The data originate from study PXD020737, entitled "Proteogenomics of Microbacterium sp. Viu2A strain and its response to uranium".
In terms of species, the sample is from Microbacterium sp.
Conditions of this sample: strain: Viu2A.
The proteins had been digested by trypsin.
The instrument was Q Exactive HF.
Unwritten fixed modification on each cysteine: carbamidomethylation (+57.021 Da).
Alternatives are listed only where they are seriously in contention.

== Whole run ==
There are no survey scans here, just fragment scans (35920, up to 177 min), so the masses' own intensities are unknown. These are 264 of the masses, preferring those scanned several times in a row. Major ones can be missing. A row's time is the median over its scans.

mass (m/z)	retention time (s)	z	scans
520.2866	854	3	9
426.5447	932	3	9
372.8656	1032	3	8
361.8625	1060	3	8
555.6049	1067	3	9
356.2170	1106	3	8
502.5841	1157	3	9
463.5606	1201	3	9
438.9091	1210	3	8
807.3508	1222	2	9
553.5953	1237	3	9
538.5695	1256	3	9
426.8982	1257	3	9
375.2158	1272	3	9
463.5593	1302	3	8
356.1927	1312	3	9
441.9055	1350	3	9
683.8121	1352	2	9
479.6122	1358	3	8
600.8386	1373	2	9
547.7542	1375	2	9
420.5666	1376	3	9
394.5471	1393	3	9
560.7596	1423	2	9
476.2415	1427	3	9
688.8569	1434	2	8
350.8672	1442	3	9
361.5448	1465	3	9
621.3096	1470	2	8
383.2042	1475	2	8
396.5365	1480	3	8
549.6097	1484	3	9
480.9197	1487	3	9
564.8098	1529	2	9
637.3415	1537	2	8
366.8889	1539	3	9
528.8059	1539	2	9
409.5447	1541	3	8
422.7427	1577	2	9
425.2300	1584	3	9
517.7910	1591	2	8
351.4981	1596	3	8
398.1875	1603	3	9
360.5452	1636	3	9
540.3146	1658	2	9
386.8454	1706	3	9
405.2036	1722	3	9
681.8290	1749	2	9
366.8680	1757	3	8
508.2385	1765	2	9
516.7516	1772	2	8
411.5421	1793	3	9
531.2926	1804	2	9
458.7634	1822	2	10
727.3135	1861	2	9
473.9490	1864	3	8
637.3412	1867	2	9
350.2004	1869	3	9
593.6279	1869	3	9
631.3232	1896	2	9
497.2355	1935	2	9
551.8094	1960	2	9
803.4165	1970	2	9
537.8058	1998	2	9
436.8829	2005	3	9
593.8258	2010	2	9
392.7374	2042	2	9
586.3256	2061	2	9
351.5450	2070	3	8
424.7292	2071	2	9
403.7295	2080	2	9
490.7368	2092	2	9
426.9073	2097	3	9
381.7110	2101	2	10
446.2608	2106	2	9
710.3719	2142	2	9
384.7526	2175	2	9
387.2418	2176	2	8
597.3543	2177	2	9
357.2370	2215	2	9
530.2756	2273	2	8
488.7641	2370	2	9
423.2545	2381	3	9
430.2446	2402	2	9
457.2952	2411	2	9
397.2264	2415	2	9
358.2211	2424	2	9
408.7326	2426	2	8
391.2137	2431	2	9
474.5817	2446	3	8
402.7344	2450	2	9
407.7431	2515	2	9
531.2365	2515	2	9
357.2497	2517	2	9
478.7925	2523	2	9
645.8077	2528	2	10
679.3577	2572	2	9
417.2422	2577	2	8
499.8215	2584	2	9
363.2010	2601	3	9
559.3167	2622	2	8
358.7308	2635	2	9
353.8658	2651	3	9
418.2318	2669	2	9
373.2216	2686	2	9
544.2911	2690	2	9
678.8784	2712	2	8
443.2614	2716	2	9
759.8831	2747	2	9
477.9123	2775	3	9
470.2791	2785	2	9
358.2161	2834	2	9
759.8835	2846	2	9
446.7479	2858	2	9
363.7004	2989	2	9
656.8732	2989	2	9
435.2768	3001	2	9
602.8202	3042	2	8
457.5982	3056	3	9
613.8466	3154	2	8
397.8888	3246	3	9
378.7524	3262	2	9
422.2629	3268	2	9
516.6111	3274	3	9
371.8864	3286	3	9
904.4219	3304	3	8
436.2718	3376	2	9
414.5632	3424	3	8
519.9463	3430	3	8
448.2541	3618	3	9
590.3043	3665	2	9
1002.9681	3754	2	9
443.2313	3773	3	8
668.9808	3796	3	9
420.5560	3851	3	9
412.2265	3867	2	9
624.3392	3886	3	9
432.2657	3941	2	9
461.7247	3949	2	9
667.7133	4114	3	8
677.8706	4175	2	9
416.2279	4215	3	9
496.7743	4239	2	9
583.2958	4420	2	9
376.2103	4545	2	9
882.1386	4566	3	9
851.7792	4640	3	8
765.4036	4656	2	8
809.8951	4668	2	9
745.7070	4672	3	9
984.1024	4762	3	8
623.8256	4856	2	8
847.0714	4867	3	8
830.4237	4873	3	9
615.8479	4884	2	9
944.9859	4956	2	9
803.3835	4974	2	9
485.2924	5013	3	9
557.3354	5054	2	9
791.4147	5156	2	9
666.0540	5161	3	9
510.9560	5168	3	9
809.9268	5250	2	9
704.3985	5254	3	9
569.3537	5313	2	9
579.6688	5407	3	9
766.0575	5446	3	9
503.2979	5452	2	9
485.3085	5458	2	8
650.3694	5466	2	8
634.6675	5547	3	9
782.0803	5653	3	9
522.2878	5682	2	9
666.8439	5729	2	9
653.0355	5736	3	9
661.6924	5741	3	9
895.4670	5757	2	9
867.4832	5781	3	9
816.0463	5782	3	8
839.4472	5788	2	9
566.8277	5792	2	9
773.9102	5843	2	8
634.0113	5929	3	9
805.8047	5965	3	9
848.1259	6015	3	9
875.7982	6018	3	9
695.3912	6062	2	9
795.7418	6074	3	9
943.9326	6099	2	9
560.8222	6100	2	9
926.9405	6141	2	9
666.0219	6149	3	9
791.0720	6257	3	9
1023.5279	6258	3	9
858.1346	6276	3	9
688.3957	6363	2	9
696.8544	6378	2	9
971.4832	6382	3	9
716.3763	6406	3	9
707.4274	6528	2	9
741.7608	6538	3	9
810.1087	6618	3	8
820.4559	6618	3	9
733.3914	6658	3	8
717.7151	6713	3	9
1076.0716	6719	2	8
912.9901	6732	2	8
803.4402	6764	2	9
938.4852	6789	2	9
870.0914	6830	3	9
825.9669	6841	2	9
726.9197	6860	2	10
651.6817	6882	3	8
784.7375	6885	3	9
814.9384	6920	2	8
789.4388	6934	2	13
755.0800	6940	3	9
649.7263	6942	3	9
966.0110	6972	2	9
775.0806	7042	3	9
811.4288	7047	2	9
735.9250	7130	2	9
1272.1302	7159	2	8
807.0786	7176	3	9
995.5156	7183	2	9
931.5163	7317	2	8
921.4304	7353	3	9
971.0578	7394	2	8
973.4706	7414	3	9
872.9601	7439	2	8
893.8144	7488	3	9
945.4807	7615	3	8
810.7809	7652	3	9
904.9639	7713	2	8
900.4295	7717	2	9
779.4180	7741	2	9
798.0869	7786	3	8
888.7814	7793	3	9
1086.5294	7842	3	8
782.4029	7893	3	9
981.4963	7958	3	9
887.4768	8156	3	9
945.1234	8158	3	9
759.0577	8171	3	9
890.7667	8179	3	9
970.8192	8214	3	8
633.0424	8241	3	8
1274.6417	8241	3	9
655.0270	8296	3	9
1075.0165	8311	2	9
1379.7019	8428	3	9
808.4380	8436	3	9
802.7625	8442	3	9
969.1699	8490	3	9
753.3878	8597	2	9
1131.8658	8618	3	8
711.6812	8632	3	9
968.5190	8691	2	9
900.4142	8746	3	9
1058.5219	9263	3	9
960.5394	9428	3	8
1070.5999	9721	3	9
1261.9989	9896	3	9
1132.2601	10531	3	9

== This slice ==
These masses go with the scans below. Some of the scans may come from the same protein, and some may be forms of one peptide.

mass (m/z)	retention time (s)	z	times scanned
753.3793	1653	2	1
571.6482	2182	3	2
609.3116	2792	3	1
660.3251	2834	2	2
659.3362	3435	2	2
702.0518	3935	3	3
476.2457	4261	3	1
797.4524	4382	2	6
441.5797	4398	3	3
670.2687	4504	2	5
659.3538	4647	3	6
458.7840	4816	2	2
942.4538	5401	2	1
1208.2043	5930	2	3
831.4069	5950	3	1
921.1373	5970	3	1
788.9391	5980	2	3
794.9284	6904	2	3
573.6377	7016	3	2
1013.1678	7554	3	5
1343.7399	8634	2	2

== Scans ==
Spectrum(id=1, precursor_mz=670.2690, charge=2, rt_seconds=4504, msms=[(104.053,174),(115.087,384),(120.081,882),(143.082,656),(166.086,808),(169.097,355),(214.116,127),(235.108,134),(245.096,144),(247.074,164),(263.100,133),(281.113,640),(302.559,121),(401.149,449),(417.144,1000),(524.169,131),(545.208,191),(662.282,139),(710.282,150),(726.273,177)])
Best hit: AAAPM[Oxidation]GDPSGGMDF
Estimated probability: 70%
Also possible: AAAPMGDPSGGM[Oxidation]DF (20%)
The peaks do not settle the modification site.
Ion assignments, assuming the first:
M immonium	104.053
a(2)	115.087
F immonium	120.081
b(2)	143.082
y(1)	166.086
internal-AP	169.097
b(3)	214.116
internal-PM[Oxidation]	245.096
internal-MD	247.074
y(2)-18	263.100
y(2)	281.113
internal-PM[Oxidation]GD	417.144
y(7)	710.282

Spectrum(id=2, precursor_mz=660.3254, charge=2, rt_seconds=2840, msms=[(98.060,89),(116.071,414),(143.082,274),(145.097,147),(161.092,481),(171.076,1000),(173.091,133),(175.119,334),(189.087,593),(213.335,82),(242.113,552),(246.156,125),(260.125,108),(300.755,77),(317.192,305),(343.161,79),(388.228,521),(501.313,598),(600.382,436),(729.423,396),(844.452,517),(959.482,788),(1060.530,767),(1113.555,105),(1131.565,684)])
Best hit: STATDDEVLAAAR
Estimated probability: 99%
Ion assignments:
internal-AA	143.082
internal-TA-28	145.097
a(2)	161.092
b(2)-18	171.076
internal-TA	173.091
y(1)	175.119
b(2)	189.087
b(3)-18	242.113
y(2)	246.156
b(3)	260.125
y(3)	317.192
b(4)-18	343.161
y(4)	388.228
y(5)	501.313
y(6)	600.382
y(7)	729.423
y(8)	844.452
y(9)	959.482
y(10)	1060.530
y(11)-18	1113.555
y(11)	1131.565

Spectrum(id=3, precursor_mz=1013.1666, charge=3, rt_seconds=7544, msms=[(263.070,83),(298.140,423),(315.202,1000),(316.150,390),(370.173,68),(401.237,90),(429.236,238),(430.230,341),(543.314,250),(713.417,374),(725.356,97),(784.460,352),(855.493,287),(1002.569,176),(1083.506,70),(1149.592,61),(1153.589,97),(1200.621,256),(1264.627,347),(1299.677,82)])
Best hit: VSELPSGQGLNAATGEYVDM[Oxidation]FAAGIIDPAK
Estimated probability: 90%
Ion assignments:
internal-DM[Oxidation]	263.070
b(3)-18	298.140
y(3)	315.202
b(3)	316.150
internal-PSGQ	370.173
a(4)	401.237
b(4)	429.236
y(4)	430.230
y(5)	543.314
y(7)	713.417
y(8)	784.460
y(9)	855.493
y(10)	1002.569
y(11)	1149.592
b(12)	1153.589
y(12)-64	1200.621
y(12)	1264.627

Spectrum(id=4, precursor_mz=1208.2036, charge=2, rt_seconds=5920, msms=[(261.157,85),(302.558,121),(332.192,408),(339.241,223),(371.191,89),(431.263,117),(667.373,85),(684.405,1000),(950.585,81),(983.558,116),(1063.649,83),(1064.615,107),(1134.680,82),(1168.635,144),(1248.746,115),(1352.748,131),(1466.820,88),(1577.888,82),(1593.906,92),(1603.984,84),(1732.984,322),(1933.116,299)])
Best hit: VAIEAPLKQIALNAGLEPGVVANK
Estimated probability: 90%
Ion assignments:
y(2)	261.157
y(3)	332.192
internal-PLK	339.241
internal-AGLE	371.191
y(4)	431.263
y(7)-17	667.373
y(7)	684.405
b(9)	950.585
y(10)	983.558
b(10)	1063.649
b(11)	1134.680
y(12)	1168.635
y(14)	1352.748
y(16)	1593.906

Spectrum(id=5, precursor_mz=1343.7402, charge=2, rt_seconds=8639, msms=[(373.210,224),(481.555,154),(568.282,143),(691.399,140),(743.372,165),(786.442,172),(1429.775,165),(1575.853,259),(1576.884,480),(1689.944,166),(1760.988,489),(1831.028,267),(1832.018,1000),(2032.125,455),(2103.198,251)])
Best hit: SALQNAASIAALFLTTEVVVADKPEK
Estimated probability: 60%
Also possible: something else (40%)
Ion assignments:
y(3)	373.210
b(8)	743.372
y(7)	786.442
y(17)	1831.028

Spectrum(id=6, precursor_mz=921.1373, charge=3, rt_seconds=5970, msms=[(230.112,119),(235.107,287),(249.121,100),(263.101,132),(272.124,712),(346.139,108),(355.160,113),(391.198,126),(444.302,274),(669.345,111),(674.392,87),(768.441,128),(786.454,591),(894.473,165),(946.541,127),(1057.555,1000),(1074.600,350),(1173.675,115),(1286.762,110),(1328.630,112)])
Best hit: GVDFTQPTQSNGVFATLPDGVADRLR
Estimated probability: 60%
Also possible: something else (40%)
Ion assignments:
internal-TQ	230.112
internal-DF-28	235.107
internal-FT	249.121
internal-DF	263.101
b(3)	272.124
y(3)	444.302
y(7)-18	768.441
y(7)	786.454
y(17)^2	894.473
y(20)^2	1057.555

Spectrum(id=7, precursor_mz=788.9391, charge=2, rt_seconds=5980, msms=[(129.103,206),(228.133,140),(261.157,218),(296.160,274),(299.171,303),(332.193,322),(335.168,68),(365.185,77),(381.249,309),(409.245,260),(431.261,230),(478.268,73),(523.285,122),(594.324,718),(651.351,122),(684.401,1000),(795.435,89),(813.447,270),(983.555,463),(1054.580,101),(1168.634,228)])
Relative to scan 4, the neutral mass is about 838.53 Da lighter. Recurring here: that scan's y(2), y(3), y(4), y(7), y(10) and y(12).
Best hit: [Gln->pyro-Glu]-QIALNAGLEPGVVANK
Estimated probability: 99%
Ion assignments:
y(1)-18	129.103
internal-LN	228.133
y(2)	261.157
b(3)	296.160
internal-ALN	299.171
y(3)	332.193
a(4)	381.249
b(4)	409.245
y(4)	431.261
b(5)	523.285
b(6)	594.324
b(7)	651.351
y(7)	684.401
y(8)-18	795.435
y(8)	813.447
y(10)	983.555
y(11)	1054.580
y(12)	1168.634

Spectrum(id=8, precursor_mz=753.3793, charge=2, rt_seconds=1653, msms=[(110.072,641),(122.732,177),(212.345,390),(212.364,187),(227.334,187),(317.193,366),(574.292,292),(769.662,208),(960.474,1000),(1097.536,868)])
Best hit: ATVHHSLADAADAAR
Estimated probability: 90%
Ion assignments:
H immonium	110.072
y(3)	317.193
y(6)	574.292
y(10)	960.474
y(11)	1097.536

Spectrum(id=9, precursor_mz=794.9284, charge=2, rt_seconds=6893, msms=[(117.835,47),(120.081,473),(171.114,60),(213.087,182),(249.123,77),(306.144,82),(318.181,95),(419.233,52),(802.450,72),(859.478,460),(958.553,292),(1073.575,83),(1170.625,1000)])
Best hit: IGFTPDVGGTWLLGR
Estimated probability: 85%
Also possible: IGFTPDVGGSWLLAR (5%)
More than one peptide fits the precursor and some of the fragments.
Ion assignments, assuming the first:
F immonium	120.081
b(2)	171.114
internal-PD	213.087
internal-FT	249.123
internal-GFT	306.144
b(3)	318.181
b(4)	419.233
y(7)	802.450
y(8)	859.478
y(9)	958.553
y(10)	1073.575
y(11)	1170.625

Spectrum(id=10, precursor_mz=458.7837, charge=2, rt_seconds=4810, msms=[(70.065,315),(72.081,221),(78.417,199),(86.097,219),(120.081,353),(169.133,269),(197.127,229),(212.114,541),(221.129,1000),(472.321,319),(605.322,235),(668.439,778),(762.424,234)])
Best hit: TFPVIALR
Estimated probability: 90%
Ion assignments:
P immonium	70.065
V immonium	72.081
L/I immonium	86.097
F immonium	120.081
internal-PV-28	169.133
internal-PV	197.127
a(2)	221.129
y(4)	472.321
y(6)	668.439

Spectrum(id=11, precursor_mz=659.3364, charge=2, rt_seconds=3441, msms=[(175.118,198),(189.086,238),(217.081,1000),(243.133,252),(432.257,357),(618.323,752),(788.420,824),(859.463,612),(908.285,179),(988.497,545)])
Best hit: SEIEAGIADGSIR
Estimated probability: 99%
Ion assignments:
y(1)	175.118
a(2)	189.086
b(2)	217.081
internal-EI	243.133
y(4)	432.257
y(6)	618.323
y(8)	788.420
y(9)	859.463
y(10)	988.497

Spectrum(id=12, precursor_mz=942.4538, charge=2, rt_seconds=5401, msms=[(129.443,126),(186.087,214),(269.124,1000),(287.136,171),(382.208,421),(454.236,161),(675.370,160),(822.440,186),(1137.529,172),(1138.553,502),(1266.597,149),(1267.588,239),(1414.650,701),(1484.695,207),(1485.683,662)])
Best hit: NATIAFEGEEFGLTEQK
Estimated probability: 90%
Ion assignments:
b(2)	186.087
b(3)-18	269.124
b(3)	287.136
b(4)-18	382.208
b(5)-17	454.236
y(6)	675.370
y(7)	822.440
y(10)	1137.529
y(11)	1266.597
y(13)	1484.695

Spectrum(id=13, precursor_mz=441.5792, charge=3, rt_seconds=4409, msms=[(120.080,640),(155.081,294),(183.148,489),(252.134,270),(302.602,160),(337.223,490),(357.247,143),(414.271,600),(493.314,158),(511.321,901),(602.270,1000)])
Best hit: PYHGFPIPGPLK
Estimated probability: 90%
Ion assignments:
F immonium	120.080
internal-PG	155.081
internal-PGP	252.134
y(3)	357.247
y(4)	414.271
y(5)	511.321
b(5)	602.270

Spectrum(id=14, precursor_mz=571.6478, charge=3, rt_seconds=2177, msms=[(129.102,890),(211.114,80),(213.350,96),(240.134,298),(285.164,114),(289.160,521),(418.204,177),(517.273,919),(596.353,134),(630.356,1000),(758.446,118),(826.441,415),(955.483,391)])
Best hit: QRPTLTEEKIVENR
Estimated probability: 99%
Ion assignments:
b(2)	285.164
y(2)	289.160
y(3)	418.204
y(4)	517.273
b(5)	596.353
y(5)	630.356
y(6)	758.446
b(7)	826.441
b(8)	955.483

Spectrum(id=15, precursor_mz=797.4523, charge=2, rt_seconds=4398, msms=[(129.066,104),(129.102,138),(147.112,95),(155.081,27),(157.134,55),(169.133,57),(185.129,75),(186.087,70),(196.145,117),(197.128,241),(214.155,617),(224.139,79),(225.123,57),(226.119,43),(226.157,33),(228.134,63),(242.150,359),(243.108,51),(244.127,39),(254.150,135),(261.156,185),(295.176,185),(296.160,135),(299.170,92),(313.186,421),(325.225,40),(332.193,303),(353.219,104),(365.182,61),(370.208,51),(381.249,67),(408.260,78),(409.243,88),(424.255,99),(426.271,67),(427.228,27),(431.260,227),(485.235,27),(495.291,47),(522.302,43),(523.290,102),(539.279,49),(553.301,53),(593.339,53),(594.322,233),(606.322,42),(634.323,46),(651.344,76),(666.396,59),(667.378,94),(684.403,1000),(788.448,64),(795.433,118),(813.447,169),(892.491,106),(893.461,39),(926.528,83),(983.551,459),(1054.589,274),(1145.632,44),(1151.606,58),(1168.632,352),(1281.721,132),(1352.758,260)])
Compared with scan 7, the neutral mass is about 17.03 Da heavier. Recurring here: that scan's y(2), y(3), y(4), y(7), y(8), y(10), y(11) and y(12). Shifted by that mass: that scan's b(3) to 313.186, b(4) to 426.271.
Best hit: QIALNAGLEPGVVANK
Estimated probability: 99%
Ion assignments:
internal-AG	129.066
y(1)-18	129.102
y(1)	147.112
internal-PG	155.081
internal-IA-28	157.134
internal-IA	185.129
internal-NA	186.087
a(2)	214.155
b(2)-18	224.139
b(2)-17	225.123
internal-LN	228.134
b(2)	242.150
internal-NAG	243.108
y(2)-17	244.127
internal-PGV	254.150
y(2)	261.156
b(3)-18	295.176
b(3)-17	296.160
internal-ALN	299.170
b(3)	313.186
y(3)	332.193
internal-PGVV	353.219
internal-ALNA	370.208
b(4)-18	408.260
b(4)-17	409.243
internal-PGVVA	424.255
b(4)	426.271
y(4)	431.260
b(5)-18	522.302
b(5)-17	523.290
b(6)-18	593.339
b(6)-17	594.322
b(7)-17	651.344
y(7)-17	667.378
y(7)	684.403
p-18^2	788.448
y(8)-18	795.433
y(8)	813.447
b(9)-18	892.491
y(9)	926.528
y(10)	983.551
y(11)	1054.589
b(12)-18	1145.632
y(12)-17	1151.606
y(12)	1168.632
y(13)	1281.721
y(14)	1352.758

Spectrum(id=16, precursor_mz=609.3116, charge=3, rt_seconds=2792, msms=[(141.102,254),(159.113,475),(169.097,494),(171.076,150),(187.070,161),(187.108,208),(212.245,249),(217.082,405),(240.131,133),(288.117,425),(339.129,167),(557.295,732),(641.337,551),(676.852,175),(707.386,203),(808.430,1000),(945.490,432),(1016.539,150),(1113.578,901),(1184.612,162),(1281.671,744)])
Best hit: VSTDAAPAPAHTFSQGIR
Estimated probability: 99%
Ion assignments:
a(2)	159.113
b(2)-18	169.097
internal-DA	187.070
b(2)	187.108
internal-TD	217.082
internal-TDA	288.117
y(10)^2	557.295
y(12)^2	641.337
y(13)^2	676.852
y(6)	707.386
y(7)	808.430
y(8)	945.490
y(9)	1016.539
y(10)	1113.578
y(11)	1184.612
y(12)	1281.671

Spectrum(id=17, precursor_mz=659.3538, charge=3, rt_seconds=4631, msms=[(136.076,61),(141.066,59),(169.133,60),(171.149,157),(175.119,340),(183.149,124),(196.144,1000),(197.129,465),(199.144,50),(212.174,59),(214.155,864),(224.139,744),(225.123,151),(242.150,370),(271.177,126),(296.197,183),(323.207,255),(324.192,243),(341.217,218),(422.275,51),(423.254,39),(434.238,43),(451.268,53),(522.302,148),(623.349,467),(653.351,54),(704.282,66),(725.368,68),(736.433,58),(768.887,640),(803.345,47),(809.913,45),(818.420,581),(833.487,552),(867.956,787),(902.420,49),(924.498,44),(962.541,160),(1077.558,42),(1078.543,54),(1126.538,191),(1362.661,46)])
Best hit: QLVVSSERDEPITAYLR
Estimated probability: 99%
Ion assignments:
Y immonium	136.076
internal-VV-28	171.149
y(1)	175.119
internal-VV	199.144
a(2)	214.155
b(2)-18	224.139
b(2)-17	225.123
b(2)	242.150
y(2)-17	271.177
b(3)-18	323.207
b(3)-17	324.192
b(3)	341.217
b(4)-18	422.275
b(4)-17	423.254
y(3)-17	434.238
y(3)	451.268
y(4)	522.302
y(5)	623.349
p-18^3	653.351
y(12)^2	725.368
y(6)	736.433
y(13)^2	768.887
y(14)-17^2	809.913
y(14)^2	818.420
y(7)	833.487
y(15)^2	867.956
y(16)^2	924.498
y(8)	962.541
y(9)	1077.558
b(10)-17	1126.538

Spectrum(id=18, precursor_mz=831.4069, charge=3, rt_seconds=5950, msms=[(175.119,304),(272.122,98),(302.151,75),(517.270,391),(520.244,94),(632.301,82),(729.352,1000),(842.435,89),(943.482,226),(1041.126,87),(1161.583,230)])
Best hit: GVDFTQPTQSNGVFATLPDGVADR
Estimated probability: 90%
Ion assignments:
y(1)	175.119
b(3)	272.122
y(5)	517.270
b(5)	520.244
y(6)	632.301
y(7)	729.352
y(8)	842.435
y(9)	943.482
y(11)	1161.583

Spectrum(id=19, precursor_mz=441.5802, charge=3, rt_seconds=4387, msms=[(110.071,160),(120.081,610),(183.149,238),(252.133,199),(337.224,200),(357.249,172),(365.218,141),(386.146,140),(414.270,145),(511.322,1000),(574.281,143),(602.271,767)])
The same precursor as scan 13 and at about the same time. The peaks in common include that scan's b(5), y(3), y(4) and y(5).
Best hit: PYHGFPIPGPLK
Estimated probability: 90%
Ion assignments:
H immonium	110.071
F immonium	120.081
internal-PGP	252.133
y(3)	357.249
internal-PIPG	365.218
y(4)	414.270
y(5)	511.322
a(5)	574.281
b(5)	602.271

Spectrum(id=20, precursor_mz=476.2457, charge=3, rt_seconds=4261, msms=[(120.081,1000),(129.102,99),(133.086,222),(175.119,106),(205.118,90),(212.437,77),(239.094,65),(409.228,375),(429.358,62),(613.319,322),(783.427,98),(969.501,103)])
Best hit: FGPGVDAGLGFPHR
Estimated probability: 90%
Ion assignments:
F immonium	120.081
y(1)	175.119
y(3)^2	205.118
y(3)	409.228
y(5)	613.319
y(7)	783.427
y(9)	969.501

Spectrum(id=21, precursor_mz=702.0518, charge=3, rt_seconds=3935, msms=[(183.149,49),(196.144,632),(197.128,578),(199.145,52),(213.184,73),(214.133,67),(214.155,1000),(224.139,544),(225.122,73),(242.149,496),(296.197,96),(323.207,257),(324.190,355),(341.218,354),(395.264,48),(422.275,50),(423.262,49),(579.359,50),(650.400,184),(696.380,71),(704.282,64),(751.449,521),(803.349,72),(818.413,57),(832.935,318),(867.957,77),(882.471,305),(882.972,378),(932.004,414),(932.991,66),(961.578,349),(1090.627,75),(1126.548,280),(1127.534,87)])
Against scan 17, the neutral mass is about 128.09 Da heavier. Shared peaks include that scan's b(2) and b(3). Moved by the same mass: scan 17's y(3) to 579.359 (y(4) here), y(4) to 650.400 (y(5) here), y(5) to 751.449 (y(6) here), y(7) to 961.578 (y(8) here), y(8) to 1090.627 (y(9) here).
Best hit: QLVVSSERDEPITAYLRK
Estimated probability: 90%
Ion assignments:
internal-VV	199.145
a(2)	214.155
b(2)-18	224.139
b(2)-17	225.122
b(2)	242.149
b(3)-18	323.207
b(3)-17	324.190
b(3)	341.218
b(4)-18	422.275
b(4)-17	423.262
y(4)	579.359
y(5)	650.400
p-17^3	696.380
y(6)	751.449
y(14)^2	832.935
y(15)^2	882.471
y(15)^2 isotope	882.972
y(16)^2	932.004
y(8)	961.578
y(9)	1090.627
b(10)-17	1126.548

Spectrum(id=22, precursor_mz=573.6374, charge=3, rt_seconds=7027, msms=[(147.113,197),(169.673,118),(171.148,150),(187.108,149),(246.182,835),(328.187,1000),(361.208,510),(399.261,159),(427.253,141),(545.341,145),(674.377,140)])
Best hit: VVEAFGDDVLETVIGR
Estimated probability: 60%
Also possible: something else (40%)
Ion assignments:
a(2)	171.148
b(3)	328.187
y(5)	545.341
y(6)	674.377

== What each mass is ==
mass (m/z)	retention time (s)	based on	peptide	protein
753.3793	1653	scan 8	ATVHHSLADAADAAR	tetrahydrofolate synthase (A0AAD3X5H5)
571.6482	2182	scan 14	QRPTLTEEKIVENR	DNA-directed RNA polymerase subunit alpha (A0ACD4B485)
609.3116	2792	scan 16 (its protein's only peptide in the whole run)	VSTDAAPAPAHTFSQGIR	RidA family protein (A0ACD4B9K1) (rests on one peptide)
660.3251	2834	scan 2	STATDDEVLAAAR	Fatty acid ABC transporter ATP-binding/permease protein (A0AAD3X2P4)
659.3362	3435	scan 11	SEIEAGIADGSIR	Threonine aldolase (A0A4Y4B7D6)
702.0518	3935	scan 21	QLVVSSERDEPITAYLRK	DNA-directed RNA polymerase subunit alpha (A0ACD4B485)
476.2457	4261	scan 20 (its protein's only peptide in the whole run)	FGPGVDAGLGFPHR	Glycosyltransferase family 2 protein (A0AAD3ZXZ9) (rests on one peptide)
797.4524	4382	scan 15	QIALNAGLEPGVVANK	groL
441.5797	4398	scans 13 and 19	PYHGFPIPGPLK	Chromosome partitioning ATPase (A0A4Y4B9E9)
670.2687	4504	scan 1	AAAPM[Oxidation]GDPSGGMDF (site uncertain)	groL
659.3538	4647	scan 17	QLVVSSERDEPITAYLR	DNA-directed RNA polymerase subunit alpha (A0ACD4B485)
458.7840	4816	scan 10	TFPVIALR	NUDIX hydrolase (A0ACD4B481)
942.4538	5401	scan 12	NATIAFEGEEFGLTEQK	tetrahydrofolate synthase (A0AAD3X5H5)
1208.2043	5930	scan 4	VAIEAPLKQIALNAGLEPGVVANK	groL
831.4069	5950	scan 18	GVDFTQPTQSNGVFATLPDGVADR	Threonine aldolase (A0A4Y4B7D6)
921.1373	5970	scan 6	GVDFTQPTQSNGVFATLPDGVADRLR (uncertain)	Threonine aldolase (A0A4Y4B7D6), if the peptide is right
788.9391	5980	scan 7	[Gln->pyro-Glu]-QIALNAGLEPGVVANK	groL
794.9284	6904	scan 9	IGFTPDVGGTWLLGR	3-hydroxyisobutyryl-CoA hydrolase (A0A4Y4B730)
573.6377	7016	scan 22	VVEAFGDDVLETVIGR (uncertain)	Chromosome partitioning ATPase (A0A4Y4B9E9), if the peptide is right
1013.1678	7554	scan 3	VSELPSGQGLNAATGEYVDM[Oxidation]FAAGIIDPAK	groL
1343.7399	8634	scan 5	SALQNAASIAALFLTTEVVVADKPEK (uncertain)	groL, if the peptide is right

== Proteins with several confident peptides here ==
- Scans 1, 3, 4, 7 and 15: 4 peptides of Chaperonin GroEL (groL, A0ACD4B3T3, Microbacterium maritypicum). These scans cover residues 443-496 and 526-539 of its 539 residues. Scan 5 may belong here too.
- Scans 8 and 12: 2 peptides of tetrahydrofolate synthase (F6W70_09865, A0AAD3X5H5, Microbacterium maritypicum). These scans cover residues 224-240 and 398-412 of its 450 residues.
- Scans 11 and 18: 2 peptides of Threonine aldolase (MLI01_26260, A0A4Y4B7D6, Microbacterium maritypicum). These scans cover residues 276-312 of its 355 residues. Scan 6 may belong here too.
- Scans 14, 17 and 21: 3 peptides of DNA-directed RNA polymerase subunit alpha (NMQ05_14460, A0ACD4B485, Microbacterium maritypicum). These scans cover residues 5-18 and 82-99 of its 329 residues.